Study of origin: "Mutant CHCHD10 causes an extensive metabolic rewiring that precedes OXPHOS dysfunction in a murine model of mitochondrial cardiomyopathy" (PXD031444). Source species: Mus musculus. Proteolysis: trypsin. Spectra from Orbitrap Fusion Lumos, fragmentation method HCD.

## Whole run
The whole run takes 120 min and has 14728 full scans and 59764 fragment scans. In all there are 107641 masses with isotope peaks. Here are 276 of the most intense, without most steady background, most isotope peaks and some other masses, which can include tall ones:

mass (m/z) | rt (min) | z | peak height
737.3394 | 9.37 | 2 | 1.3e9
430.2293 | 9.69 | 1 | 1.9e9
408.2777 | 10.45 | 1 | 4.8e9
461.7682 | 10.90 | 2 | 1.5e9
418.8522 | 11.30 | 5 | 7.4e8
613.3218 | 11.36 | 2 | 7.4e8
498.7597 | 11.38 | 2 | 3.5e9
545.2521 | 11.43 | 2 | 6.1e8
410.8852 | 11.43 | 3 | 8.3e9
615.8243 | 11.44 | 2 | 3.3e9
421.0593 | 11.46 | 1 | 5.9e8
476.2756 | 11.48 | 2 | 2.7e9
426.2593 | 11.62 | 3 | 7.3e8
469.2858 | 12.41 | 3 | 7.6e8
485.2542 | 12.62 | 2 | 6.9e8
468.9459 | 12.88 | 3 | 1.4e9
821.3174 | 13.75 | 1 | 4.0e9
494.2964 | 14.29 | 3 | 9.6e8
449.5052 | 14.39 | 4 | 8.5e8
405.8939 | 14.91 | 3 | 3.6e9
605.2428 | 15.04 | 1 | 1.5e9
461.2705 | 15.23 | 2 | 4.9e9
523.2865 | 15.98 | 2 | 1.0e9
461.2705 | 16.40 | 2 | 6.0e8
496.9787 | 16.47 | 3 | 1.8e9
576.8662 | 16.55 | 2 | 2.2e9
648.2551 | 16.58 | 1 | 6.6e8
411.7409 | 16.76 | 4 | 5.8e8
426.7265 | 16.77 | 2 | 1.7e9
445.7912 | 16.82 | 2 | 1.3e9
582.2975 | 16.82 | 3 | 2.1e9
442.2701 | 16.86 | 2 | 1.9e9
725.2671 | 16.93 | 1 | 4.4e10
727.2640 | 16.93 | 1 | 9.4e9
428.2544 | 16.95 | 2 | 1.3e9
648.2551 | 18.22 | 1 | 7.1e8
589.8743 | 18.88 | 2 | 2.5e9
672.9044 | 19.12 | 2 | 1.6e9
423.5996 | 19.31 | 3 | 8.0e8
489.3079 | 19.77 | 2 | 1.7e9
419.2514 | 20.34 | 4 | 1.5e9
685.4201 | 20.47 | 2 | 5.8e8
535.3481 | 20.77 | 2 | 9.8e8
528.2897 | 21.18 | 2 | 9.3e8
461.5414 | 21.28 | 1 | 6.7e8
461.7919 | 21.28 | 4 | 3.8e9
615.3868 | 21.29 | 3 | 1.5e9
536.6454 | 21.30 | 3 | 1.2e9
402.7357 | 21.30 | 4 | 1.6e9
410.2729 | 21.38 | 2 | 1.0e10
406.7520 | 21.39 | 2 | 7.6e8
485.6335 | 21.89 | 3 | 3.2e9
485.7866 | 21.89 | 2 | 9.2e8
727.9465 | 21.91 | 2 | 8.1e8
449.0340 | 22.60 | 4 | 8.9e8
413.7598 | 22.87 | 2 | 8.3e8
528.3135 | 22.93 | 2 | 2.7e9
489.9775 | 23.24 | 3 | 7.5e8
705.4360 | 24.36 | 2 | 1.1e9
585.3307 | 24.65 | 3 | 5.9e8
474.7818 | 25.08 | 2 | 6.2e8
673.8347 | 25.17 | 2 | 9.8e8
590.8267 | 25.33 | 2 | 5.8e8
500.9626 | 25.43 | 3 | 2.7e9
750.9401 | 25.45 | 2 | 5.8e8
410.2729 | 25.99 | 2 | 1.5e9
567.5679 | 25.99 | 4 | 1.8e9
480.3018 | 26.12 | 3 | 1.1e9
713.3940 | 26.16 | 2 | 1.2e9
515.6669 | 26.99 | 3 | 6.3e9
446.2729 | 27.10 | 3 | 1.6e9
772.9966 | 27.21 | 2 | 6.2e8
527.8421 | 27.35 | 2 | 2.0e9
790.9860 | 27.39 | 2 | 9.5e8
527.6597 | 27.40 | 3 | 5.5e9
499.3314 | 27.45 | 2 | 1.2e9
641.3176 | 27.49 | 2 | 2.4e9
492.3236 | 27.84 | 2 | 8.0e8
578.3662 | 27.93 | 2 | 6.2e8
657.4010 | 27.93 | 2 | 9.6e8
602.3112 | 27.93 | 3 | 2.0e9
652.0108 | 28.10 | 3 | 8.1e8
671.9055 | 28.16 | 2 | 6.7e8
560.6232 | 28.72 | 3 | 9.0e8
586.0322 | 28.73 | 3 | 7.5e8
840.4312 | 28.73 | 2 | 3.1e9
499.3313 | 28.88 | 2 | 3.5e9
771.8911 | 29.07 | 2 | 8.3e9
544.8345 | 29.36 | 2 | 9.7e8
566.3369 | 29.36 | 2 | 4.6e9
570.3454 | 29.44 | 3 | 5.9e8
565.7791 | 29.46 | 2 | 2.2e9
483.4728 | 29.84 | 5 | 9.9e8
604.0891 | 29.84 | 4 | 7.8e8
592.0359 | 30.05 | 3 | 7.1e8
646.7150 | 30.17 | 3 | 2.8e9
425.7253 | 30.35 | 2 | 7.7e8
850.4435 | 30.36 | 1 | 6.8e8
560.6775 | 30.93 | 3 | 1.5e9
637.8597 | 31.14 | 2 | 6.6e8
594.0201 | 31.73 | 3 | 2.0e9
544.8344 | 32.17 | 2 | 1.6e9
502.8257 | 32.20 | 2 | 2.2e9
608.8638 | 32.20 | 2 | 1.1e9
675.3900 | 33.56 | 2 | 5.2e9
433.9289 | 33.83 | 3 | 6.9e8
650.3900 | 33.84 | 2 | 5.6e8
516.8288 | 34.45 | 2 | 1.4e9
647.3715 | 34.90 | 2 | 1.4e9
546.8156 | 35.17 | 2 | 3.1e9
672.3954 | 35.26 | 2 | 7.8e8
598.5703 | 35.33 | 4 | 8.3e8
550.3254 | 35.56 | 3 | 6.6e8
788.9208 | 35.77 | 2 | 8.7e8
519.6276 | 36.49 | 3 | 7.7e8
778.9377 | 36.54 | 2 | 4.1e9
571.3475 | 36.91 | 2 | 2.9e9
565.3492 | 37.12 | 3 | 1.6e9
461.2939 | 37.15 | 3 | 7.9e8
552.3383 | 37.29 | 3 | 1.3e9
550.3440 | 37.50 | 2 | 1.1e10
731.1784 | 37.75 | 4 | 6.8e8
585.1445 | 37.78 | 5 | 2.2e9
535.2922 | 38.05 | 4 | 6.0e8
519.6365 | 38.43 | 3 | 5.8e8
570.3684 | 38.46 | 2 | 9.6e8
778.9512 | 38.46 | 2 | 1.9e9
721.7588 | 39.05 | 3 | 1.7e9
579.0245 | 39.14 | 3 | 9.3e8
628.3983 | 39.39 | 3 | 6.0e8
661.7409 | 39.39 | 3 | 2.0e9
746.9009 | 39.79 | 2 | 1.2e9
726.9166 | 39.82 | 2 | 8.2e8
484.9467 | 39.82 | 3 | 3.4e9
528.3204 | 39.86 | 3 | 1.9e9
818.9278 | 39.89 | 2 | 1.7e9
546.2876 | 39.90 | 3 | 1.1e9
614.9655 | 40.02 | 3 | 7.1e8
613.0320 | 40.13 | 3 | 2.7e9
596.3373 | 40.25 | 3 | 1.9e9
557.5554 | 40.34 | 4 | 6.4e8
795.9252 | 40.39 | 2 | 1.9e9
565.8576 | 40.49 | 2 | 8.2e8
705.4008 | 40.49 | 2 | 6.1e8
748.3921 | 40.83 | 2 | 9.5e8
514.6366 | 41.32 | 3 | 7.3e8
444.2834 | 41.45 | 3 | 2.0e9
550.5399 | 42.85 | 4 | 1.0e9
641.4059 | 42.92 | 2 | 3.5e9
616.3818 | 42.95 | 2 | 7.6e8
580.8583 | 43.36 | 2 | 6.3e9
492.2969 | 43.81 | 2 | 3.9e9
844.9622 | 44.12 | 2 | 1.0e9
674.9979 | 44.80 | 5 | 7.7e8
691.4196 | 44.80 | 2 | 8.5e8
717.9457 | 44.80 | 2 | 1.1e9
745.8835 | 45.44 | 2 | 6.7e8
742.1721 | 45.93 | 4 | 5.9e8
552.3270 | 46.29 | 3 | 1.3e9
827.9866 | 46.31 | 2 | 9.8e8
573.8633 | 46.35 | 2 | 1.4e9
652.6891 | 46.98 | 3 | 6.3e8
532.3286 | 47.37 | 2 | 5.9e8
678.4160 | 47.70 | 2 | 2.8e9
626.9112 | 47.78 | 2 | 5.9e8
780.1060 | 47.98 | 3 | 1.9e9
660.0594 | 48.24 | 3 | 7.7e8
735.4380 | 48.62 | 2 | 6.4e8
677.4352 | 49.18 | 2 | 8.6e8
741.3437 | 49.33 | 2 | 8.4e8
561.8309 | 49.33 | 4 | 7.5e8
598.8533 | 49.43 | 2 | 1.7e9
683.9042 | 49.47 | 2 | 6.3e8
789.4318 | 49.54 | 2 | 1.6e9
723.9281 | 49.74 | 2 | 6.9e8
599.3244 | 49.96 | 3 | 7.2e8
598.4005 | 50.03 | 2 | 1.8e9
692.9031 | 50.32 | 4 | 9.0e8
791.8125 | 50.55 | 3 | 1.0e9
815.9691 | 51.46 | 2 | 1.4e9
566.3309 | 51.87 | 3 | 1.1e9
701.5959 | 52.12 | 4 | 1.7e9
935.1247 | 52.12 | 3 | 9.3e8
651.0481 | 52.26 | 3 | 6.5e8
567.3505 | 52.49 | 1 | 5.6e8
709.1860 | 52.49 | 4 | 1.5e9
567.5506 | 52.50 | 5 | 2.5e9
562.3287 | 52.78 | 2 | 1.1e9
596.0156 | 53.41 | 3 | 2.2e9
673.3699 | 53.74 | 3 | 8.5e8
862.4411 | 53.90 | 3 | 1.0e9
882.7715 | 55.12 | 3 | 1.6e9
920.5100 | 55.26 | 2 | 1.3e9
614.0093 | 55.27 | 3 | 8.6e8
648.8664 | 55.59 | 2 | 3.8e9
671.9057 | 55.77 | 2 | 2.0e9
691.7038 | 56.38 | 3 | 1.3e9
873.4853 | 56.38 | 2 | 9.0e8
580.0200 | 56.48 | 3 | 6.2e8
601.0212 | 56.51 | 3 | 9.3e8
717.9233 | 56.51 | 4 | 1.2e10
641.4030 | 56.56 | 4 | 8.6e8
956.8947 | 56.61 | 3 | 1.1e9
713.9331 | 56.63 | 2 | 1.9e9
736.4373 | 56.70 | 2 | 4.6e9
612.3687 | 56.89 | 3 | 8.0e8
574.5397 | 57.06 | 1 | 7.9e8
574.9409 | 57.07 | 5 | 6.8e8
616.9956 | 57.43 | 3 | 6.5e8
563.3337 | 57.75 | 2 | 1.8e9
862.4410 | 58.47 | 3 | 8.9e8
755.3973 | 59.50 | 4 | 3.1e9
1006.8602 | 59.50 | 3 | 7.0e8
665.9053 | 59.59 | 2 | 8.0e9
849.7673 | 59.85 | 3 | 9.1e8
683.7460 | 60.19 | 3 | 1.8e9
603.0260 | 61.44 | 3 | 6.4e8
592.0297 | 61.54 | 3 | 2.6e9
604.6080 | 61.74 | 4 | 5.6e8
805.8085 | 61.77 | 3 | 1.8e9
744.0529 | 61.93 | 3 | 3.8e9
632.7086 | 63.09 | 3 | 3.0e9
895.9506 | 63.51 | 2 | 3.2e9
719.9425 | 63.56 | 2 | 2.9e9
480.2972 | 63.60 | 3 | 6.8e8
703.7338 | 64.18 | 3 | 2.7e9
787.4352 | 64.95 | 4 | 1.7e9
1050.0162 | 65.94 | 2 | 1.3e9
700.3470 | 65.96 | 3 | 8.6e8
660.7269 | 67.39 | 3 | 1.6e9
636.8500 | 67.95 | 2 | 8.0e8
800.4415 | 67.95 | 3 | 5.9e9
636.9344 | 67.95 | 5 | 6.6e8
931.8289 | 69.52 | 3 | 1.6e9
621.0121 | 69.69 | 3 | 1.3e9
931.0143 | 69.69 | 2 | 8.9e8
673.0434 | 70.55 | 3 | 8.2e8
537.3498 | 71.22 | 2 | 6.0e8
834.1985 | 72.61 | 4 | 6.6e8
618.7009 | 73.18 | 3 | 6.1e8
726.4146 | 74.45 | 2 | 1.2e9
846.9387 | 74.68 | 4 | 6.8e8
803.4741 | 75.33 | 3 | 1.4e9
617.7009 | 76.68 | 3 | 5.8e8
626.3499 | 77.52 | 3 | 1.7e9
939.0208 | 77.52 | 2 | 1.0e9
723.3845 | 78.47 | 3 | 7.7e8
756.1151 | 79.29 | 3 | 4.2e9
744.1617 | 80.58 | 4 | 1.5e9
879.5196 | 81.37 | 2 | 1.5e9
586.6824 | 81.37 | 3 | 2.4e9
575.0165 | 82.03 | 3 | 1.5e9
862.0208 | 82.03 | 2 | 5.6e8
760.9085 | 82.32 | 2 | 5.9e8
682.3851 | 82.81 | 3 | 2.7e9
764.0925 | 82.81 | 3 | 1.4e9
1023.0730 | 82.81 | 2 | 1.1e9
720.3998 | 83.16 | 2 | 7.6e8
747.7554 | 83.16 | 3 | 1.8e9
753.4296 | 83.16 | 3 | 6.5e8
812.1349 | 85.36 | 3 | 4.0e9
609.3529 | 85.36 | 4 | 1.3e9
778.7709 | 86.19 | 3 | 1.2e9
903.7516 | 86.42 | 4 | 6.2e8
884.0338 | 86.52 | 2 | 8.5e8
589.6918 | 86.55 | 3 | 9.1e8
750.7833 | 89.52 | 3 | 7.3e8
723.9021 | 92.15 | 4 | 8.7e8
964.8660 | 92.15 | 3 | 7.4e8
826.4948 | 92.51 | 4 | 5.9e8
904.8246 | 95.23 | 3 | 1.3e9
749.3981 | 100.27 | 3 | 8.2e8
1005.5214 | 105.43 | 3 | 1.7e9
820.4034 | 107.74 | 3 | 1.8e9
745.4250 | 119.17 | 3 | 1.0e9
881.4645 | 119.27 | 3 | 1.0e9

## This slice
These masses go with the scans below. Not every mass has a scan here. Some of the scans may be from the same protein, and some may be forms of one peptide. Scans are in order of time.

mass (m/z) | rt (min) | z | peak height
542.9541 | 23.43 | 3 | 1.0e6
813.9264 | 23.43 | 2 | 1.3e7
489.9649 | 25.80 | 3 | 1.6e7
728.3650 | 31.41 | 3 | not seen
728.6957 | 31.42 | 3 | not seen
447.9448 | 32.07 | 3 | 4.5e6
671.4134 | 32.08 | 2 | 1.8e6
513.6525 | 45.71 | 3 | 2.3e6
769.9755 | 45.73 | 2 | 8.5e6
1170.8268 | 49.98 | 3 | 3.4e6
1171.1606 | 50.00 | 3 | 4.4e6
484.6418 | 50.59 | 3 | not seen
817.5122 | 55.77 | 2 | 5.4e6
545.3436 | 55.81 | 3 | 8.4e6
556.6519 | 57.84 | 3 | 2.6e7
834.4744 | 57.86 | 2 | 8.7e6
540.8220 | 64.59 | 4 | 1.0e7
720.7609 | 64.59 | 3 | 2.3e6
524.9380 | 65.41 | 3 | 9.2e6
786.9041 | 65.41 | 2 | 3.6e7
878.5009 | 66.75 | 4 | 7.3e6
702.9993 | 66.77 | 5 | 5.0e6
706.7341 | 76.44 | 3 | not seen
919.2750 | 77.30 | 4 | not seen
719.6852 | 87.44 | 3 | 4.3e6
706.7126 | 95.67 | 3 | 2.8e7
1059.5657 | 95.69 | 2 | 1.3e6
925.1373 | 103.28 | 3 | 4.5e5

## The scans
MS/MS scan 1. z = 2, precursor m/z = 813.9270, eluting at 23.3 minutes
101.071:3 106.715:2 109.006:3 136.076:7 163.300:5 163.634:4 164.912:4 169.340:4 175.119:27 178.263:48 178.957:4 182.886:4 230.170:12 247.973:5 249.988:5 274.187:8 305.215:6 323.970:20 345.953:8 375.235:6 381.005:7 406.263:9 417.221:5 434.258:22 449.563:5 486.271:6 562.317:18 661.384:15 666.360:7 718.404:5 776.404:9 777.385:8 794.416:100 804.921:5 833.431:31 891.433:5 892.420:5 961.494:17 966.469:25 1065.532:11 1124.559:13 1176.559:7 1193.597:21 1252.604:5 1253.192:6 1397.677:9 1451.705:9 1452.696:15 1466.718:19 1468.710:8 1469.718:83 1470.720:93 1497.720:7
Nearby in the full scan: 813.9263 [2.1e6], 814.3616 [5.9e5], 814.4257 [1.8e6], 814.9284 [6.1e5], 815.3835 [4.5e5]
Best hit: (tmtpro)-EQVGDQYQTVR, almost certain
From: Laminin subunit beta-2 (Lamb2, Q61292)
Matched peaks:
101.071 → imm(Q)
136.076 → imm(Y)
175.119 → y1
274.187 → y2
305.215 → cleaved tag
375.235 → y3
406.263 → a1
434.258 → b1
486.271 → y4-17
562.317 → b2
661.384 → b3
666.360 → y5
718.404 → b4
776.404 → y6-18
777.385 → y6-17
794.416 → y6
804.921 → precursor-18^2+
833.431 → b5
891.433 → y7-18
892.420 → y7-17
961.494 → b6
966.469 → y8
1065.532 → y9
1124.559 → b7
1176.559 → y10-17
1193.597 → y10
1252.604 → b8

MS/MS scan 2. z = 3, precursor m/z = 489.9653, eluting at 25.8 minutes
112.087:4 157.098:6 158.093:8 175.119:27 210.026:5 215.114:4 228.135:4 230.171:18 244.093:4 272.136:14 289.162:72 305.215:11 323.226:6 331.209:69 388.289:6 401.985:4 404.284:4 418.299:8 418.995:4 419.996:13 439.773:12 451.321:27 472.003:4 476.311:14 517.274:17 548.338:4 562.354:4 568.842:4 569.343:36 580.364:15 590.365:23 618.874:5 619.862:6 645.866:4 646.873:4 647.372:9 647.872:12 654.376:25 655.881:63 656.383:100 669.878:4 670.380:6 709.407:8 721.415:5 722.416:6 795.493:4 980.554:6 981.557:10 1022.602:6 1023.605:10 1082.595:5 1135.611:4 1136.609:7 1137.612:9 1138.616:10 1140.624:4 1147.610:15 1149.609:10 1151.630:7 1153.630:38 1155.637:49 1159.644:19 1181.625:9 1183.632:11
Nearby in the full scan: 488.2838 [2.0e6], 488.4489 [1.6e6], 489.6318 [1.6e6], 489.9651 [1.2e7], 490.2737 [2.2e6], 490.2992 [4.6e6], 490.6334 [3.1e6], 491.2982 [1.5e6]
Best hit: (tmtpro)-IGDK(tmtpro)DVGR, highly likely
From: Peptidyl-prolyl cis-trans isomerase C (Ppic, P30412)
Matched peaks:
112.087 → imm(R-17)
158.093 → y1-17
175.119 → y1
215.114 → y2-17
305.215 → cleaved tag
331.209 → y3
418.299 → b1
439.773 → y5^2+
562.354 → a3
569.343 → b5^2+
618.874 → b6^2+

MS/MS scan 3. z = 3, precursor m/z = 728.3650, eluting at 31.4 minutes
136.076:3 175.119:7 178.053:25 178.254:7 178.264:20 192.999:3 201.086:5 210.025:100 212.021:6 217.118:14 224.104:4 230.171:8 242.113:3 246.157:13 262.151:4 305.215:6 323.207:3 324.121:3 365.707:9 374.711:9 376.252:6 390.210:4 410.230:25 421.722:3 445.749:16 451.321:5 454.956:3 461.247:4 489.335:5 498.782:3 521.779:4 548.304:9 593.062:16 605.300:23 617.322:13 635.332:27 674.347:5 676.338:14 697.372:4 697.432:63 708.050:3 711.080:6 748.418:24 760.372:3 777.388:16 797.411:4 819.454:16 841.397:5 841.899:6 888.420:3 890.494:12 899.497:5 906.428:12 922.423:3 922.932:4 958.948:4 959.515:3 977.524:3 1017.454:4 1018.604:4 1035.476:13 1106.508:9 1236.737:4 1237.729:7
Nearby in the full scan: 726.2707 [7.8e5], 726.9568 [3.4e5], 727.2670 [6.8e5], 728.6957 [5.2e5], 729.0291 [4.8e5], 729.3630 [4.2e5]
Best hit: (tmtpro)-AGNSLAASTAEETAGSAQSR, almost certain
From: Laminin subunit beta-2 (Lamb2, Q61292)
Matched peaks:
175.119 → y1
262.151 → y2
305.215 → cleaved tag
376.252 → b1
390.210 → y3
461.247 → y4
605.300 → y6
617.322 → b4-17
676.338 → y7
777.388 → y8
888.420 → y9-18
906.428 → y9
959.515 → b8-17
1017.454 → y10-18
1035.476 → y10
1106.508 → y11

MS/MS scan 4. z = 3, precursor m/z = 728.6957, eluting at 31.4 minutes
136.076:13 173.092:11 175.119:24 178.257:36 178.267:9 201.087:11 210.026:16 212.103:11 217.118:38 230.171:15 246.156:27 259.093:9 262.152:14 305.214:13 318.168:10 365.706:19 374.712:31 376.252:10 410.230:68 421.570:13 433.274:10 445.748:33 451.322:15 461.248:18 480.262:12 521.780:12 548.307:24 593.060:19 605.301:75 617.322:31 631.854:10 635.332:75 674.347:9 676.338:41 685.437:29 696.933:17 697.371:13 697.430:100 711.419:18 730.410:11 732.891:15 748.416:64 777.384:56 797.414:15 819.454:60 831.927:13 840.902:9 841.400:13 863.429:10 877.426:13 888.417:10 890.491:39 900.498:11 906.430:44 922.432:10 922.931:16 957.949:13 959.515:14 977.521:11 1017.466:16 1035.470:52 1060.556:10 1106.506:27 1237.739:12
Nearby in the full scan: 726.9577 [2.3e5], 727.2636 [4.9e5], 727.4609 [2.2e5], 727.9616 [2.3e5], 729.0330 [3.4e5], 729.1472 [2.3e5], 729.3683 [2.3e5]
Compared with scan 3, the neutral mass is about 0.99 Da heavier. Shared peaks include scan 3's y2, y4, y6, y7, y8, y9, y10 and y11.
Best hit: (tmtpro)-AGN(deam)SLAASTAEETAGSAQSR, almost certain
From: Laminin subunit beta-2 (Lamb2, Q61292)
Matched peaks:
173.092 → int TA
175.119 → y1
201.087 → int AE
259.093 → int EE
262.152 → y2
305.214 → cleaved tag
376.252 → b1
433.274 → b2
461.248 → y4
605.301 → y6
617.322 → b4-18
635.332 → b4
676.338 → y7
730.410 → b5-18
748.416 → b5
777.384 → y8
819.454 → b6
888.417 → y9-18
890.491 → b7
906.430 → y9
959.515 → b8-18
977.521 → b8
1017.466 → y10-18
1035.470 → y10
1060.556 → b9-18
1106.506 → y11

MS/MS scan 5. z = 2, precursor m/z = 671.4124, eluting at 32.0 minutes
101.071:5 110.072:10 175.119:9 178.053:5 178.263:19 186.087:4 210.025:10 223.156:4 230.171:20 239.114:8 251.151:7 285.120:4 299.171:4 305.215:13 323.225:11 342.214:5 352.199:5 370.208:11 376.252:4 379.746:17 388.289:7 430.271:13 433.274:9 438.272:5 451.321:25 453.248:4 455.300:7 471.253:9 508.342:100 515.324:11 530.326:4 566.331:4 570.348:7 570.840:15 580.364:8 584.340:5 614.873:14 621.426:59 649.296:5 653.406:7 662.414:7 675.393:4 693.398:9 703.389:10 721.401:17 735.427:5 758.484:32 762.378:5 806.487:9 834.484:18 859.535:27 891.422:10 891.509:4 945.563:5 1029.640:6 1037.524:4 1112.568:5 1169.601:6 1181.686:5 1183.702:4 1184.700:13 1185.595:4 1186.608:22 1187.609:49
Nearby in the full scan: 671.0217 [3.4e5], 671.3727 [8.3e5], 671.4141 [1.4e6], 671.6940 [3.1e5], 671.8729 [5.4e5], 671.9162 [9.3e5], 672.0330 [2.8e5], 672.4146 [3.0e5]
Best hit: LAQGLTHLGK(tmtpro), almost certain
From: 26S proteasome non-ATPase regulatory subunit 2 (Psmd2, Q8VDM4)
Matched peaks:
101.071 → imm(Q)
110.072 → imm(H)
186.087 → int QG
223.156 → int HL-28
239.114 → int TH
251.151 → int HL
299.171 → int QGL
305.215 → cleaved tag
342.214 → a4
352.199 → b4-18
370.208 → b4
430.271 → y5^2+
451.321 → y1
508.342 → y2
515.324 → y7^2+
566.331 → b6-18
570.348 → y8-18^2+
570.840 → y8-17^2+
584.340 → b6
614.873 → y9^2+
621.426 → y3
662.414 → precursor-18^2+
703.389 → b7-18
721.401 → b7
758.484 → y4
806.487 → a8
834.484 → b8
859.535 → y5
891.509 → b9
1029.640 → y7

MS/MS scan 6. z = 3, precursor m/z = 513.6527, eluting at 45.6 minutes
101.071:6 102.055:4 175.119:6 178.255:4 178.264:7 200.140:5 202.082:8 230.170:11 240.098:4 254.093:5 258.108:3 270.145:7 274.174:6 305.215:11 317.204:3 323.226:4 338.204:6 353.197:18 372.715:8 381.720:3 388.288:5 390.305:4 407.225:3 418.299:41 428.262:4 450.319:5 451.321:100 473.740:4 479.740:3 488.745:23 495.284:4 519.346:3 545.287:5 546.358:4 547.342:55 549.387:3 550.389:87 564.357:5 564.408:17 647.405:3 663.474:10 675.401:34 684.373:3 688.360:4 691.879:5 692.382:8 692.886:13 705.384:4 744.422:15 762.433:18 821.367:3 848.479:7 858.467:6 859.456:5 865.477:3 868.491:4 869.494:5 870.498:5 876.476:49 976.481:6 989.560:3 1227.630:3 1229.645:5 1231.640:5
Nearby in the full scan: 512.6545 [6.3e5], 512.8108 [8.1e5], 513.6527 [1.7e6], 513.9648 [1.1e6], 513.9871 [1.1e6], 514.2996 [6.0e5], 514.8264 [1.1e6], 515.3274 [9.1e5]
Best hit: (tmtpro)-LEQSNIVK(tmtpro), almost certain
From: Peptidyl-prolyl cis-trans isomerase FKBP4 (Fkbp4, P30416)
Matched peaks:
101.071 → imm(Q)
102.055 → imm(E)
202.082 → int SN
240.098 → int EQ-18
258.108 → int EQ
305.215 → cleaved tag
390.305 → a1
418.299 → b1
451.321 → y1
519.346 → a2
547.342 → b2
550.389 → y2
647.405 → a3
663.474 → y3
675.401 → b3
744.422 → b4-18
762.433 → b4
848.479 → a5
858.467 → b5-18
859.456 → b5-17
876.476 → b5
989.560 → b6

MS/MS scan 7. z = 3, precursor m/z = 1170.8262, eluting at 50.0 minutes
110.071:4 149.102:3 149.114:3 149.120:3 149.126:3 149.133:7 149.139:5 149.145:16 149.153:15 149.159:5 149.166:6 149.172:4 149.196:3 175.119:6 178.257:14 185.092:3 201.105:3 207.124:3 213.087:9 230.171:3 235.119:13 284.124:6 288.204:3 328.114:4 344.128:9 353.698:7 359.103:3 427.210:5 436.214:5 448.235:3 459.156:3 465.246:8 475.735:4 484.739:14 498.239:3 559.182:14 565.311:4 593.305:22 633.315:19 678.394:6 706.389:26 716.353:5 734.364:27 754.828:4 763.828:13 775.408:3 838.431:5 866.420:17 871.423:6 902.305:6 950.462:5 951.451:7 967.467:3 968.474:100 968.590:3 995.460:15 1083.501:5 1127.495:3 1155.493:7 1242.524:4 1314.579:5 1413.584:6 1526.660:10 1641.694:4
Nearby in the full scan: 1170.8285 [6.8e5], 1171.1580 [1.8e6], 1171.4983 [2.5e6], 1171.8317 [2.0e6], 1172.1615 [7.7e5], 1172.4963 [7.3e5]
Best hit: (tmtpro)-C(cam)QLC(cam)EC(cam)SGNIDPMDPDAC(cam)DPHTGQC(cam)LR, almost certain
From: Laminin subunit beta-2 (Lamb2, Q61292)
Matched peaks:
110.071 → imm(H)
175.119 → y1
185.092 → int DP-28
207.124 → int PH-28
213.087 → int DP
235.119 → int PH
284.124 → int PDA
288.204 → y2
328.114 → int DPD
344.128 → int DPM
427.210 → y7-18^2+
436.214 → y7^2+
448.235 → y3
459.156 → int DPMD
465.246 → b1
475.735 → y8-18^2+
484.739 → y8^2+
559.182 → int PDAC(cam)D
565.311 → a2
593.305 → b2
633.315 → y5
678.394 → a3
706.389 → b3
716.353 → y6-18
734.364 → y6
754.828 → y13-18^2+
763.828 → y13^2+
866.420 → b4
871.423 → y7
950.462 → y8-18
951.451 → y8-17
967.467 → a5
968.474 → y8
995.460 → b5
1083.501 → y9
1127.495 → a6
1155.493 → b6
1242.524 → b7
1314.579 → y11
1413.584 → b9
1641.694 → b11

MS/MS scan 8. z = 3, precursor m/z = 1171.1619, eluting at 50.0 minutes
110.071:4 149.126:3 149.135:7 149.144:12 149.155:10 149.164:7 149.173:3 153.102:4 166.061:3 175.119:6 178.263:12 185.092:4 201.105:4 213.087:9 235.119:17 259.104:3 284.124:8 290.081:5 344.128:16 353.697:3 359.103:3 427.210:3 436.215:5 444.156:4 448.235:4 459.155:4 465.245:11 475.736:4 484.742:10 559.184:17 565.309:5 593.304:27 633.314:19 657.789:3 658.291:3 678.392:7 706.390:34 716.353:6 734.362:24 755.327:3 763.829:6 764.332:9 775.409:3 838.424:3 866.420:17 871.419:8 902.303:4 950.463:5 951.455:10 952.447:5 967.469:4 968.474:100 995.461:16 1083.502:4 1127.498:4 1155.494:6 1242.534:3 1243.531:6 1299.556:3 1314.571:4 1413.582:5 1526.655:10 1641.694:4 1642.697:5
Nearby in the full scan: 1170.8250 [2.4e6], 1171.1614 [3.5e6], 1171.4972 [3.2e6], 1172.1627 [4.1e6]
Best hit: (tmtpro)-C(cam)QLC(cam)EC(cam)SGNIDPMDPDAC(cam)DPHTGQC(cam)LR selected as M+1, highly likely
From: Laminin subunit beta-2 (Lamb2, Q61292)
Matched peaks:
110.071 → imm(H)
175.119 → y1
185.092 → int DP-28
213.087 → int DP
235.119 → int PH
259.104 → int SGN
284.124 → int PDA
290.081 → int C(cam)E
344.128 → int DPM
427.210 → y7-18^2+
436.215 → y7^2+
444.156 → int PDAC(cam)
448.235 → y3
459.155 → int DPMD
465.245 → b1
475.736 → y8-18^2+
484.742 → y8^2+
559.184 → int PDAC(cam)D
565.309 → a2
593.304 → b2
633.314 → y5
657.789 → y11^2+
658.291 → y11^2+ 13C
678.392 → a3
706.390 → b3
716.353 → y6-18
734.362 → y6
763.829 → y13^2+
764.332 → y13^2+ 13C
838.424 → a4
866.420 → b4
871.419 → y7
950.463 → y8-18
951.455 → y8-17
967.469 → a5
968.474 → y8
995.461 → b5
1083.502 → y9
1127.498 → a6
1155.494 → b6
1242.534 → b7
1243.531 → y10
1299.556 → b8
1314.571 → y11
1413.582 → b9
1641.694 → b11
1642.697 → b11 13C

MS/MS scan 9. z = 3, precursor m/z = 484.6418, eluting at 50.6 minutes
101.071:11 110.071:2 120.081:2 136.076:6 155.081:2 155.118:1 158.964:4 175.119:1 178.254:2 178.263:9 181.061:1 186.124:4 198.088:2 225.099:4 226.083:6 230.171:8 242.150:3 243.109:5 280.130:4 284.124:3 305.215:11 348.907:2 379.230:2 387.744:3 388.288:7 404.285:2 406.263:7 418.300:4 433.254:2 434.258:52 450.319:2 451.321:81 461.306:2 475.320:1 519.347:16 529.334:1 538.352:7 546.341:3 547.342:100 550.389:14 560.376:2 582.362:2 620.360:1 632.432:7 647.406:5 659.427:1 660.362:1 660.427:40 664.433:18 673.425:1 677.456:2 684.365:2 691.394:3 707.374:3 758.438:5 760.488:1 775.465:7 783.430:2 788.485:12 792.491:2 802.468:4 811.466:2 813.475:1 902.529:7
Best hit: (tmtpro)-ELIQNVK(tmtpro), almost certain
From: Laminin subunit beta-2 (Lamb2, Q61292)
Matched peaks:
101.071 → imm(Q)
242.150 → int IQ
243.109 → int QN
305.215 → cleaved tag
406.263 → a1
434.258 → b1
451.321 → y1
519.347 → a2
529.334 → b2-18
547.342 → b2
550.389 → y2
632.432 → a3
647.406 → y3-17
660.427 → b3
664.433 → y3
760.488 → a4
775.465 → y4-17
788.485 → b4
792.491 → y4
902.529 → b5

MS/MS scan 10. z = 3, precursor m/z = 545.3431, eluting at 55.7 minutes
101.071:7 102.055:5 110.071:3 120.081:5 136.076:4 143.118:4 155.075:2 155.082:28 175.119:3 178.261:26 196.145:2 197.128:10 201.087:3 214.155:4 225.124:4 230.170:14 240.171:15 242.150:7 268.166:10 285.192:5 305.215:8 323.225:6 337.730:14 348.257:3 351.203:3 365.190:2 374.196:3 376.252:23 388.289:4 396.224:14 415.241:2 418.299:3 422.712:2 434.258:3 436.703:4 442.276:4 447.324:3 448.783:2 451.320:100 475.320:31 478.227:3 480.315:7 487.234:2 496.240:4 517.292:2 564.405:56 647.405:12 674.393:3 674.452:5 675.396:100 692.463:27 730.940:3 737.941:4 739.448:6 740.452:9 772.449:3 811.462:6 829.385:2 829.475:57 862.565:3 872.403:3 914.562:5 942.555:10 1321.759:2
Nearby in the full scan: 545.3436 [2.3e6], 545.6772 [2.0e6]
Best hit: (tmtpro)-AVAEPGIQLK(tmtpro), almost certain
From: Cartilage oligomeric matrix protein (Comp, Q9R0G6) (or a close relative)
Matched peaks:
101.071 → imm(Q)
102.055 → imm(E)
155.082 → int PG
201.087 → int AE
214.155 → int IQ-28
242.150 → int IQ
268.166 → int PGI
305.215 → cleaved tag
348.257 → a1
376.252 → b1
396.224 → int PGIQ
447.324 → a2
451.320 → y1
475.320 → b2
480.315 → y6^2+
564.405 → y2
647.405 → a4
674.452 → y3-18
675.396 → b4
692.463 → y3
772.449 → b5
811.462 → b6-18
829.475 → b6
862.565 → y5
914.562 → a7
942.555 → b7

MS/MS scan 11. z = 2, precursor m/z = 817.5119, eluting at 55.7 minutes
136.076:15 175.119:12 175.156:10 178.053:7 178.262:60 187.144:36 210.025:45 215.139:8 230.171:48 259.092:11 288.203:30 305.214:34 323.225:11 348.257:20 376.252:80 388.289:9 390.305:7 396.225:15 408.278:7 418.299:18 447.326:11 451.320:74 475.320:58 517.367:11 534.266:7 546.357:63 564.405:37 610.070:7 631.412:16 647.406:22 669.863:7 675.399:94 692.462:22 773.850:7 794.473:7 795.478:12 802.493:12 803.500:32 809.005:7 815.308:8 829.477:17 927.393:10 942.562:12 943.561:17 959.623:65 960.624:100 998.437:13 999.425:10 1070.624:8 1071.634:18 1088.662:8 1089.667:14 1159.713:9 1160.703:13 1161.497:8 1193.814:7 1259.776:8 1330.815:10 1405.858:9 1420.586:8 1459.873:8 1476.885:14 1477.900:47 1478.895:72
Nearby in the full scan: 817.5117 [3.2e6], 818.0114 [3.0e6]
Same neutral mass as scan 10, in a different charge state and at about the same time. Recurring here: scan 10's b1, b2, b4, b6, b7, y1, y2 and y3.
Best hit: (tmtpro)-AVAEPGIQLK(tmtpro), almost certain
From: Cartilage oligomeric matrix protein (Comp, Q9R0G6) (or a close relative)
Matched peaks:
305.214 → cleaved tag
348.257 → a1
376.252 → b1
396.225 → int PGIQ
447.326 → a2
451.320 → y1
475.320 → b2
546.357 → b3
564.405 → y2
647.406 → a4
675.399 → b4
692.462 → y3
809.005 → precursor-17^2+
829.477 → b6
942.562 → b7
959.623 → y6
1070.624 → b8
1071.634 → y7-17
1088.662 → y7
1159.713 → y8

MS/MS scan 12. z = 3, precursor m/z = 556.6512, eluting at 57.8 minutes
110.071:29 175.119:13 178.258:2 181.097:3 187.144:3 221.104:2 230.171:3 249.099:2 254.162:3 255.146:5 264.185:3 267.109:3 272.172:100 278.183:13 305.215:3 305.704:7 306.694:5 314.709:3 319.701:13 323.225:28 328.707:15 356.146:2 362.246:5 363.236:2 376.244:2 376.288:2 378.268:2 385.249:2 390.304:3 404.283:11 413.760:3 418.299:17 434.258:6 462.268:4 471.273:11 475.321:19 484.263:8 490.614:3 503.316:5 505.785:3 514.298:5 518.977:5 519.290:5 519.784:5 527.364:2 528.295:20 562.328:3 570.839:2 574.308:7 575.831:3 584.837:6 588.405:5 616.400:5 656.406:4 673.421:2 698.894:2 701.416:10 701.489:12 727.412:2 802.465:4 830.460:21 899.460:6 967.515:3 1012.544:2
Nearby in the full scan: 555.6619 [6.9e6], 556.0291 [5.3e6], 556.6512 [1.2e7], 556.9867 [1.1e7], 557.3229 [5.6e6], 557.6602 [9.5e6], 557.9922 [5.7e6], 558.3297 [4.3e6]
Best hit: (tmtpro)-LHTLGDNLLDPR, almost certain
From: Laminin subunit beta-2 (Lamb2, Q61292)
Matched peaks:
110.071 → imm(H)
175.119 → y1
254.162 → y2-18
255.146 → y2-17
272.172 → y2
278.183 → b2^2+
305.215 → cleaved tag
319.701 → b3-18^2+
328.707 → b3^2+
376.244 → b4-18^2+
385.249 → b4^2+
390.304 → a1
413.760 → b5^2+
418.299 → b1
462.268 → b6-18^2+
471.273 → b6^2+
519.290 → b7-18^2+
519.784 → b7-17^2+
527.364 → a2
528.295 → b7^2+
575.831 → b8-18^2+
584.837 → b8^2+
656.406 → b3
698.894 → b10^2+
727.412 → y6
899.460 → y8
1012.544 → y9

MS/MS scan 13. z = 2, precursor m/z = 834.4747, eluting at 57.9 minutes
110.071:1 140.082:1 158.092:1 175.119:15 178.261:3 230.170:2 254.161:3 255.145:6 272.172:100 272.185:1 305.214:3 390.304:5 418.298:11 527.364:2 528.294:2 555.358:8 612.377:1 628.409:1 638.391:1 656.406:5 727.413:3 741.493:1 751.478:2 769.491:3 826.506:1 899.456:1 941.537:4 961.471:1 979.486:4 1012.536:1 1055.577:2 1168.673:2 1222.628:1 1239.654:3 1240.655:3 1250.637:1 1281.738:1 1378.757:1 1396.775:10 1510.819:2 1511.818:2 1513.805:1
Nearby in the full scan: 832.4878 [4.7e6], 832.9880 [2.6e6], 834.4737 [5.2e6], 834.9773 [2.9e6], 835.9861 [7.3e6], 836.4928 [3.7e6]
Same neutral mass as scan 12, at another charge and at about the same time. The peaks in common include that scan's b1, b3, b7^2+, y1, y2, y6, y8 and y9.
Best hit: (tmtpro)-LHTLGDNLLDPR, almost certain
From: Laminin subunit beta-2 (Lamb2, Q61292)
Matched peaks:
110.071 → imm(H)
158.092 → y1-17
175.119 → y1
254.161 → y2-18
255.145 → y2-17
272.172 → y2
305.214 → cleaved tag
390.304 → a1
418.298 → b1
527.364 → a2
528.294 → b7^2+
555.358 → b2
628.409 → a3
638.391 → b3-18
656.406 → b3
727.413 → y6
741.493 → a4
751.478 → b4-18
769.491 → b4
826.506 → b5
899.456 → y8
941.537 → b6
1012.536 → y9
1055.577 → b7
1168.673 → b8
1250.637 → y11
1281.738 → b9
1378.757 → b10-18
1396.775 → b10

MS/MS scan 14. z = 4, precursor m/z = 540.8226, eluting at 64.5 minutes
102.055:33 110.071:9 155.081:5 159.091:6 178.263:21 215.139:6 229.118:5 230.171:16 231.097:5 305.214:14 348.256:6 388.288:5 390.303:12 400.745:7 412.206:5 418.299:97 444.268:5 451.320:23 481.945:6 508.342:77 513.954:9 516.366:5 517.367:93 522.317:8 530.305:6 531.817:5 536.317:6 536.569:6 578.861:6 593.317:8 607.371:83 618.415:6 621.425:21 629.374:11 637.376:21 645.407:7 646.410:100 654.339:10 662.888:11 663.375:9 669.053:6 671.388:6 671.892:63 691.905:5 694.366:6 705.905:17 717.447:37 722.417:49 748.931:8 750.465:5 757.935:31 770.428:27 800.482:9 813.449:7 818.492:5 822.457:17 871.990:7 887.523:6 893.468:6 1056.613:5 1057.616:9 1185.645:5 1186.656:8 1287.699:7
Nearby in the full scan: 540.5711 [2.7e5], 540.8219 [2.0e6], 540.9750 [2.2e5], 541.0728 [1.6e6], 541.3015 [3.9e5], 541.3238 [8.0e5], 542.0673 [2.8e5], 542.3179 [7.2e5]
Best hit: (tmtpro)-LVEATEGLRHEIGK(tmtpro), almost certain
From: Laminin subunit beta-2 (Lamb2, Q61292)
Matched peaks:
102.055 → imm(E)
110.071 → imm(H)
229.118 → int VE
231.097 → int TE
305.214 → cleaved tag
390.303 → a1
418.299 → b1
444.268 → y5^2+
451.320 → y1
481.945 → y10^3+
508.342 → y2
513.954 → b11^3+
517.367 → b2
522.317 → y6^2+
536.317 → precursor-18^4+
536.569 → precursor-17^4+
578.861 → y7^2+
607.371 → y8^2+
618.415 → a3
621.425 → y3
637.376 → b9^2+
646.410 → b3
662.888 → y9-18^2+
663.375 → y9-17^2+
671.892 → y9^2+
705.905 → b10^2+
717.447 → b4
722.417 → y10^2+
748.931 → y11-18^2+
750.465 → y4
757.935 → y11^2+
770.428 → b11^2+
800.482 → b5-18
813.449 → y12-18^2+
818.492 → b5
822.457 → y12^2+
871.990 → y13^2+
887.523 → y5

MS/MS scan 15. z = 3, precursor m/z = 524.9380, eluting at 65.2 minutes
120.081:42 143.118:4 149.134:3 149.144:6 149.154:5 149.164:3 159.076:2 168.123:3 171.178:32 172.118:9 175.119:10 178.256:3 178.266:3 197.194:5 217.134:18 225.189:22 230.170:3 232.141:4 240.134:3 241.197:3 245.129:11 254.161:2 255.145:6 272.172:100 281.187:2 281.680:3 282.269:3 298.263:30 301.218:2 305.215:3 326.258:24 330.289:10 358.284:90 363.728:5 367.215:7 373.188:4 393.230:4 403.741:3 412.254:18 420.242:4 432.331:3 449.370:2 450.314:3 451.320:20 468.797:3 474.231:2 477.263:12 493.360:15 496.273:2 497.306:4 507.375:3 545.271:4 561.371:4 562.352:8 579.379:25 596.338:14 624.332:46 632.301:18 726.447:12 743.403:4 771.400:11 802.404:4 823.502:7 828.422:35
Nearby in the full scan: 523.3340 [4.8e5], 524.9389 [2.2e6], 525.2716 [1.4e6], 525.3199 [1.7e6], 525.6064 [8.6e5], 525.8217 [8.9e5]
Best hit: (tmtpro)-DGFFGLSASDPR, almost certain
From: Laminin subunit beta-2 (Lamb2, Q61292)
Matched peaks:
120.081 → imm(F)
175.119 → y1
254.161 → y2-18
255.145 → y2-17
272.172 → y2
305.215 → cleaved tag
420.242 → b1
474.231 → y4
477.263 → b2
545.271 → y5
596.338 → a3
624.332 → b3
632.301 → y6
743.403 → a4
771.400 → b4
802.404 → y8
828.422 → b5

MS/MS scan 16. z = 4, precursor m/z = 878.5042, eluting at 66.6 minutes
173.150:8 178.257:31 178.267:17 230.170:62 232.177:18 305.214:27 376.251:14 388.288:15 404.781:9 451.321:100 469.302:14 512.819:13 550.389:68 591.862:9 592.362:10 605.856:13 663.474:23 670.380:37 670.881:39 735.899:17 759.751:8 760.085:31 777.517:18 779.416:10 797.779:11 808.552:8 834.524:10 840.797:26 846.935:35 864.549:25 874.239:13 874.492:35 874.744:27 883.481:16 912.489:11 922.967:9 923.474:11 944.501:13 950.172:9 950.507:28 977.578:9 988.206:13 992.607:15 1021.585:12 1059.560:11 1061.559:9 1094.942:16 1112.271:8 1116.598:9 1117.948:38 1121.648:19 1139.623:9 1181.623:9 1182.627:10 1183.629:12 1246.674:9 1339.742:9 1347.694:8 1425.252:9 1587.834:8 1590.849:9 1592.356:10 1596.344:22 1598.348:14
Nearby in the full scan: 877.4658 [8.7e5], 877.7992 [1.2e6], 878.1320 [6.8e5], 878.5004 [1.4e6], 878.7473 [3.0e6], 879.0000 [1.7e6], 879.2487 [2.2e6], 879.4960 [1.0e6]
Relative to scan 6, this peptide measures about 1972.05 Da heavier. Shared peaks include scan 6's y1, y2 and y3.
Best hit: (tmtpro)-AK(tmtpro)ESWEMSSAEK(tmtpro)LEQSNIVK(tmtpro), highly likely
From: Peptidyl-prolyl cis-trans isomerase FKBP4 (Fkbp4, P30416)
Matched peaks:
305.214 → cleaved tag
376.251 → b1
404.781 → b2^2+
451.321 → y1
469.302 → b3^2+
512.819 → b4^2+
550.389 → y2
605.856 → b5^2+
663.474 → y3
670.380 → b6^2+
670.881 → b6^2+ 13C
735.899 → b7^2+
759.751 → b12^3+
777.517 → y4
779.416 → b8^2+
808.552 → b2
864.549 → y5
874.239 → precursor-17^4+
874.492 → precursor-17^4+ 13C
874.744 → precursor-17^4+ 13C2
922.967 → b11^2+
923.474 → b11^2+ 13C
950.172 → b17^3+
950.507 → b17^3+ 13C
977.578 → y12^2+
992.607 → y6
1121.648 → y7
1339.742 → b6

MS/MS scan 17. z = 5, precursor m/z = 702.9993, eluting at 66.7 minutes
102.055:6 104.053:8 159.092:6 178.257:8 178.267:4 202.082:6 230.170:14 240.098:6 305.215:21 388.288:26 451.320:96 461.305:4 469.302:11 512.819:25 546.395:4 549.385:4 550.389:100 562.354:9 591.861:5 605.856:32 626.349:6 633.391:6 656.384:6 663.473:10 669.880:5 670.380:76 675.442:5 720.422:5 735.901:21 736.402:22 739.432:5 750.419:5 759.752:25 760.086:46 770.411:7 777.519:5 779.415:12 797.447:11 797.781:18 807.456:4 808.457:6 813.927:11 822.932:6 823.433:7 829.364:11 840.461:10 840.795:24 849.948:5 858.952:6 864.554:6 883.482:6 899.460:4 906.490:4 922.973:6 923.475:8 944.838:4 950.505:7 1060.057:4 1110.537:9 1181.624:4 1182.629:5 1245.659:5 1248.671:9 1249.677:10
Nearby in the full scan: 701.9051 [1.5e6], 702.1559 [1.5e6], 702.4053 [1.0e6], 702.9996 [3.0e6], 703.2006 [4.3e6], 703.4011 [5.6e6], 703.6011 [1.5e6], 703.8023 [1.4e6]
Same neutral mass as scan 16, in a different charge state and at about the same time. Recurring here: scan 16's b8^2+, b11^2+, b12^3+, y1, y2, y3, y4 and y5.
Best hit: (tmtpro)-AK(tmtpro)ESWEMSSAEK(tmtpro)LEQSNIVK(tmtpro), almost certain
From: Peptidyl-prolyl cis-trans isomerase FKBP4 (Fkbp4, P30416)
Matched peaks:
102.055 → imm(E)
104.053 → imm(M)
159.092 → imm(W)
202.082 → int SN
305.215 → cleaved tag
451.320 → y1
469.302 → b3^2+
512.819 → b4^2+
546.395 → int K(tmtpro)L
550.389 → y2
562.354 → int K(tmtpro)E
605.856 → b5^2+
633.391 → int AEK(tmtpro)
663.473 → y3
670.380 → b6^2+
720.422 → int SAEK(tmtpro)
735.901 → b7^2+
736.402 → b7^2+ 13C
759.752 → b12^3+
760.086 → b12^3+ 13C
770.411 → b8-18^2+
777.519 → y4
779.415 → b8^2+
797.447 → b13^3+
797.781 → b13^3+ 13C
813.927 → b9-18^2+
822.932 → b9^2+
823.433 → b9^2+ 13C
840.461 → b14^3+
840.795 → b14^3+ 13C
864.554 → y5
922.973 → b11^2+
923.475 → b11^2+ 13C

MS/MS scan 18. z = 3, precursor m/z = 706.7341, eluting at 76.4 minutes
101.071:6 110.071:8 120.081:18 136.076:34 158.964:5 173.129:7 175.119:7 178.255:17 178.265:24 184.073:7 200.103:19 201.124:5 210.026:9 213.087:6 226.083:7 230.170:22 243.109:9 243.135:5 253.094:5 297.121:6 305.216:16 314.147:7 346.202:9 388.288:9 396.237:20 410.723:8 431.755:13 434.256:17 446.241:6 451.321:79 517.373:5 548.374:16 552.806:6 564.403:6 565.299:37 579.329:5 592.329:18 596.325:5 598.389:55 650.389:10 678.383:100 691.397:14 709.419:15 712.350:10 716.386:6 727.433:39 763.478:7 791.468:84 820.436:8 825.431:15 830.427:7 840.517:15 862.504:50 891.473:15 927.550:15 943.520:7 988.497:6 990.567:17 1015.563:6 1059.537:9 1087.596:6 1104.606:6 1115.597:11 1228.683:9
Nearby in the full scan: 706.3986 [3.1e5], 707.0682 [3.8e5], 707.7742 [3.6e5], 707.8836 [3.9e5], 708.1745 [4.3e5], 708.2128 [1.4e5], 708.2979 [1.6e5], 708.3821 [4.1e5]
Best hit: (tmtpro)-EMLIAQNSSLEFK(tmtpro), almost certain
From: E3 ubiquitin-protein ligase RMND5A (Rmnd5a, Q80YQ8)
Matched peaks:
101.071 → imm(Q)
120.081 → imm(F)
173.129 → int SL-28
200.103 → int AQ
201.124 → int SL
243.109 → int QN
243.135 → int LE
305.216 → cleaved tag
314.147 → int AQN
434.256 → b1
451.321 → y1
565.299 → b2
598.389 → y2
650.389 → a3
678.383 → b3
709.419 → y3-18
727.433 → y3
763.478 → a4
791.468 → b4
840.517 → y4
862.504 → b5
927.550 → y5
990.567 → b6
1104.606 → b7
Apparently also in the isolation window: (tmtpro)-TDAVEALTALNHYQIR, charge 3, m/z 707.06; its peaks: y1 175.119, y4 579.329, b3 592.329, b4 691.397, y5 716.386, b5 820.436, y6 830.427, b6 891.473, y9 1115.597, y10 1228.683

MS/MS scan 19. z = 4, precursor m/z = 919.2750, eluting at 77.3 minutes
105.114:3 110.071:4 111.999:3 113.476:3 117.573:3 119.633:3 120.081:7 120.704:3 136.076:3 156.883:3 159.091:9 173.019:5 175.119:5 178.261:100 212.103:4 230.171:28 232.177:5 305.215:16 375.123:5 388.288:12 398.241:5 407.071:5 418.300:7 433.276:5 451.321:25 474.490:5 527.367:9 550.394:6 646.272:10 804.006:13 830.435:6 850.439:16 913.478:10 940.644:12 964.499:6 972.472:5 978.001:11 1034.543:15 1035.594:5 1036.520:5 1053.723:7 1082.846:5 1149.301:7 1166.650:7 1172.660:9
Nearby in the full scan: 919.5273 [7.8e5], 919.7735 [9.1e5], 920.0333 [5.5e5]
Best hit: (tmtpro)-QC(cam)TGVWNQK(tmtpro)DELPIEVDLGK(tmtpro)K(tmtpro), highly likely
From: E3 ubiquitin-protein ligase RMND5A (Rmnd5a, Q80YQ8)
Matched peaks:
159.091 → imm(W)
305.215 → cleaved tag
433.276 → b1
451.321 → y1
527.367 → y4^2+
804.006 → y9^2+
850.439 → b5
913.478 → b10^2+
940.644 → y3
978.001 → b11^2+
1034.543 → b12^2+
1036.520 → b6
1053.723 → y4

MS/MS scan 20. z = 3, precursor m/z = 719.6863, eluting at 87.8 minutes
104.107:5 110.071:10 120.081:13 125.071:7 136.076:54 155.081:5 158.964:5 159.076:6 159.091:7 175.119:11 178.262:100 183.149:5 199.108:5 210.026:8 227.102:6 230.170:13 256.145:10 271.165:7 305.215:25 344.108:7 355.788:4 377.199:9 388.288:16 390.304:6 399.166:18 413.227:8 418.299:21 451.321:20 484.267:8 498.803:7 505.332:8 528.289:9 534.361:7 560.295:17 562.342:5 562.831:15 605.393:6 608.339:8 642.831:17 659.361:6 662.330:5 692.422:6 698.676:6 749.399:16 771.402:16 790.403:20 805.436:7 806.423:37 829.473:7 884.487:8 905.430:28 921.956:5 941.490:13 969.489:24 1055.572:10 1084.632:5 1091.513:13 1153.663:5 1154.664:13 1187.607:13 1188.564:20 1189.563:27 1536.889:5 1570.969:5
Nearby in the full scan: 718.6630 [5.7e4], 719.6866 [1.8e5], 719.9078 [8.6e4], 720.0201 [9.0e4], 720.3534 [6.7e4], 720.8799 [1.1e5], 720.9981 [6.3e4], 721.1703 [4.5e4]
Best hit: (tmtpro)-ISEDGYPWDMVFHTR, almost certain
From: Dimethylaniline monooxygenase [N-oxide-forming] 2 (Fmo2, Q8K2I3)
Matched peaks:
110.071 → imm(H)
120.081 → imm(F)
136.076 → imm(Y)
159.091 → imm(W)
175.119 → y1
305.215 → cleaved tag
390.304 → a1
399.166 → int PWD
413.227 → y3
418.299 → b1
505.332 → b2
560.295 → y4
659.361 → y5
749.399 → b4
790.403 → y6
806.423 → b5
905.430 → y7
941.490 → a6
969.489 → b6
1091.513 → y8
1188.564 → y9
1189.563 → y9 13C

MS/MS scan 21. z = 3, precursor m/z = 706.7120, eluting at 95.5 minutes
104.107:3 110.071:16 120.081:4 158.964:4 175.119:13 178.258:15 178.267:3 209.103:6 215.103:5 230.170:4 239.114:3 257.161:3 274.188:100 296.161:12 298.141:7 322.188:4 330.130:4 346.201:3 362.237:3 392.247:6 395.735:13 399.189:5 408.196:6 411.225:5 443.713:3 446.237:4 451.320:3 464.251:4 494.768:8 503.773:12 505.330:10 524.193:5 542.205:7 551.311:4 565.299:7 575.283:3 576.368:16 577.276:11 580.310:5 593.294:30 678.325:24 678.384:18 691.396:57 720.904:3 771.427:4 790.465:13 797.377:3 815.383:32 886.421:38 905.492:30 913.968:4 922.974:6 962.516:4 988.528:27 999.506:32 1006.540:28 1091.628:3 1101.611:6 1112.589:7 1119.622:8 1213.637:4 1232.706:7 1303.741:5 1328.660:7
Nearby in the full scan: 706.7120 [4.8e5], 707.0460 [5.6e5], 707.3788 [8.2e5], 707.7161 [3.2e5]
Best hit: (tmtpro)-SLADVDTILAHTMGDVR, almost certain
From: Laminin subunit beta-2 (Lamb2, Q61292)
Matched peaks:
110.071 → imm(H)
175.119 → y1
209.103 → int AH
215.103 → int DV
239.114 → int HT
257.161 → y2-17
274.188 → y2
322.188 → int LAH
330.130 → int DVD
392.247 → b1
399.189 → y7-18^2+
408.196 → y7^2+
443.713 → y8^2+
446.237 → y4
505.330 → b2
576.368 → b3
577.276 → y5
678.325 → y6
691.396 → b4
720.904 → b11^2+
771.427 → b12^2+
790.465 → b5
797.377 → y7-18
815.383 → y7
886.421 → y8
905.492 → b6
913.968 → b15-18^2+
922.974 → b15^2+
988.528 → b7-18
999.506 → y9
1006.540 → b7
1091.628 → a8
1101.611 → b8-18
1112.589 → y10
1119.622 → b8
1213.637 → y11
1232.706 → b9
1303.741 → b10
1328.660 → y12

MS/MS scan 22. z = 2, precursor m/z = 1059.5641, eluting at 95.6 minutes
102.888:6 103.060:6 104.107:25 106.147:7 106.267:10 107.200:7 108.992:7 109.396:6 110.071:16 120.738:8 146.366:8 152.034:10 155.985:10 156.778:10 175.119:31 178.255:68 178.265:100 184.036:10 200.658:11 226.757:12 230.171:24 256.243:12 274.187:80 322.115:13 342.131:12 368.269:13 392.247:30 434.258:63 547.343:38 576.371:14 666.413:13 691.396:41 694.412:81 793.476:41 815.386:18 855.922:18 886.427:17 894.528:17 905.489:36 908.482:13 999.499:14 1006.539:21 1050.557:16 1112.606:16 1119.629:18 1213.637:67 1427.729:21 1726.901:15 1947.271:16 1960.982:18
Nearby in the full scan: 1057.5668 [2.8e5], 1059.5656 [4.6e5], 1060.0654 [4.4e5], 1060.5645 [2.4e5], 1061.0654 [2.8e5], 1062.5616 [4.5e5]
Same neutral mass as scan 21, in a different charge state and at about the same time. The peaks in common include that scan's b8, y1, y2, y7, y8, y9, y10 and y11.
Best hit: (tmtpro)-SLADVDTILAHTMGDVR, almost certain
From: Laminin subunit beta-2 (Lamb2, Q61292)
Matched peaks:
110.071 → imm(H)
175.119 → y1
274.187 → y2
392.247 → b1
576.371 → b3
691.396 → b4
815.386 → y7
886.427 → y8
905.489 → b6
999.499 → y9
1006.539 → b7
1050.557 → precursor-18^2+
1112.606 → y10
1119.629 → b8
1213.637 → y11
1427.729 → y13
1726.901 → y16

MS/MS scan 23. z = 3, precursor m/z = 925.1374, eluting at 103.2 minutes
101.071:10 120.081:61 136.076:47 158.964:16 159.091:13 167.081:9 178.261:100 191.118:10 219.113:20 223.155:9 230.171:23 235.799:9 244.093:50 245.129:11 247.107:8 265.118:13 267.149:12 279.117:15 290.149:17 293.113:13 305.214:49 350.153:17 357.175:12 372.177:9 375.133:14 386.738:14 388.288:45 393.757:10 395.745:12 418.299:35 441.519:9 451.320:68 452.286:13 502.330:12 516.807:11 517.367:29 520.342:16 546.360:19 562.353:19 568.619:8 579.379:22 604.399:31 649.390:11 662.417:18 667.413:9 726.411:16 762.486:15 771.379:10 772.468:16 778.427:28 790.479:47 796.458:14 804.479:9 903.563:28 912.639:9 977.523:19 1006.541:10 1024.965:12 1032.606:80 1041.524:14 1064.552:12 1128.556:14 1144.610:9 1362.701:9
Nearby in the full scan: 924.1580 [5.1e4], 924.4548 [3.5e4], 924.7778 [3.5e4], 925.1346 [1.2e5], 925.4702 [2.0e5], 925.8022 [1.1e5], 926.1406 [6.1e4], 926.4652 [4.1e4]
Best hit: (tmtpro)-IVSWLEYESSFSGEEM(ox)QK(tmtpro), almost certain
From: Peptidyl-prolyl cis-trans isomerase FKBP4 (Fkbp4, P30416)
Matched peaks:
101.071 → imm(Q)
120.081 → imm(F)
136.076 → imm(Y)
159.091 → imm(W)
265.118 → int EY-28
293.113 → int EY
305.214 → cleaved tag
418.299 → b1
451.320 → y1
517.367 → b2
562.353 → y2-17
579.379 → y2
604.399 → b3
662.417 → y3-64
726.411 → y3
762.486 → a4
772.468 → b4-18
790.479 → b4
903.563 → b5
977.523 → y6-64
1032.606 → b6
1041.524 → y6
1064.552 → y7-64
1128.556 → y7

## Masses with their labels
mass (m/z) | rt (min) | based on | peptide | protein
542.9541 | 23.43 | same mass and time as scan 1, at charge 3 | (tmtpro)-EQVGDQYQTVR | Lamb2
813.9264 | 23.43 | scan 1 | (tmtpro)-EQVGDQYQTVR | Lamb2
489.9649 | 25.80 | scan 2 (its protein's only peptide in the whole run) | (tmtpro)-IGDK(tmtpro)DVGR | Ppic (rests on one peptide)
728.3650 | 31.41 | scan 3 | (tmtpro)-AGNSLAASTAEETAGSAQSR | Lamb2
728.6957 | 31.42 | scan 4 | (tmtpro)-AGN(deam)SLAASTAEETAGSAQSR | Lamb2
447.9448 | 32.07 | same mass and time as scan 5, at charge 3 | LAQGLTHLGK(tmtpro) | Psmd2
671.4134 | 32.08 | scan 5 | LAQGLTHLGK(tmtpro) | Psmd2
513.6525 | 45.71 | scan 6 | (tmtpro)-LEQSNIVK(tmtpro) | Fkbp4
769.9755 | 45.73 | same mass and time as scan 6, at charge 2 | (tmtpro)-LEQSNIVK(tmtpro) | Fkbp4
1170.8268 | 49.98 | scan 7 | (tmtpro)-C(cam)QLC(cam)EC(cam)SGNIDPMDPDAC(cam)DPHTGQC(cam)LR | Lamb2
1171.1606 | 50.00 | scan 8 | (tmtpro)-C(cam)QLC(cam)EC(cam)SGNIDPMDPDAC(cam)DPHTGQC(cam)LR selected as M+1 | Lamb2
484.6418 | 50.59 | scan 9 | (tmtpro)-ELIQNVK(tmtpro) | Lamb2
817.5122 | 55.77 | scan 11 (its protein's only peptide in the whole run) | (tmtpro)-AVAEPGIQLK(tmtpro) | Comp (or a close relative) (rests on one peptide)
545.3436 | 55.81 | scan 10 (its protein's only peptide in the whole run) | (tmtpro)-AVAEPGIQLK(tmtpro) | Comp (or a close relative) (rests on one peptide)
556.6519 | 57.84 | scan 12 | (tmtpro)-LHTLGDNLLDPR | Lamb2
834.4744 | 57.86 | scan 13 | (tmtpro)-LHTLGDNLLDPR | Lamb2
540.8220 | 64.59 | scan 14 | (tmtpro)-LVEATEGLRHEIGK(tmtpro) | Lamb2
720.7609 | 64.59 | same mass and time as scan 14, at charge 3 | (tmtpro)-LVEATEGLRHEIGK(tmtpro) | Lamb2
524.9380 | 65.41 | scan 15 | (tmtpro)-DGFFGLSASDPR | Lamb2
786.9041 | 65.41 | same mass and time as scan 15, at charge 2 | (tmtpro)-DGFFGLSASDPR | Lamb2
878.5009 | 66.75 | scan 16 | (tmtpro)-AK(tmtpro)ESWEMSSAEK(tmtpro)LEQSNIVK(tmtpro) | Fkbp4
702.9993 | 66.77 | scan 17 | (tmtpro)-AK(tmtpro)ESWEMSSAEK(tmtpro)LEQSNIVK(tmtpro) | Fkbp4
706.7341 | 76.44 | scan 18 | (tmtpro)-EMLIAQNSSLEFK(tmtpro) | Rmnd5a
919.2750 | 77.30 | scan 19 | (tmtpro)-QC(cam)TGVWNQK(tmtpro)DELPIEVDLGK(tmtpro)K(tmtpro) | Rmnd5a
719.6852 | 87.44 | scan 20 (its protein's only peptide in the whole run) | (tmtpro)-ISEDGYPWDMVFHTR | Fmo2 (rests on one peptide)
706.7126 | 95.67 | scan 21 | (tmtpro)-SLADVDTILAHTMGDVR | Lamb2
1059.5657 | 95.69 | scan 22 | (tmtpro)-SLADVDTILAHTMGDVR | Lamb2
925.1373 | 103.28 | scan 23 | (tmtpro)-IVSWLEYESSFSGEEM(ox)QK(tmtpro) | Fkbp4

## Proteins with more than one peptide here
- Scans 1, 3, 4, 7, 8, 9, 12, 13, 14, 15, 21 and 22: 8 peptides of Laminin subunit beta-2 (Lamb2, Q61292). These scans cover residues 255-266, 457-468, 984-1010, 1259-1272, 1515-1521, 1566-1582, 1676-1695 and 1705-1715 of its 1799 residues.
- Scans 6, 16, 17 and 23: 3 peptides of Peptidyl-prolyl cis-trans isomerase FKBP4 (Fkbp4, P30416). These scans cover residues 255-274 and 296-313 of its 458 residues.
- Scans 18 and 19: 2 peptides of E3 ubiquitin-protein ligase RMND5A (Rmnd5a, Q80YQ8). These scans cover residues 181-193 and 307-327 of its 391 residues.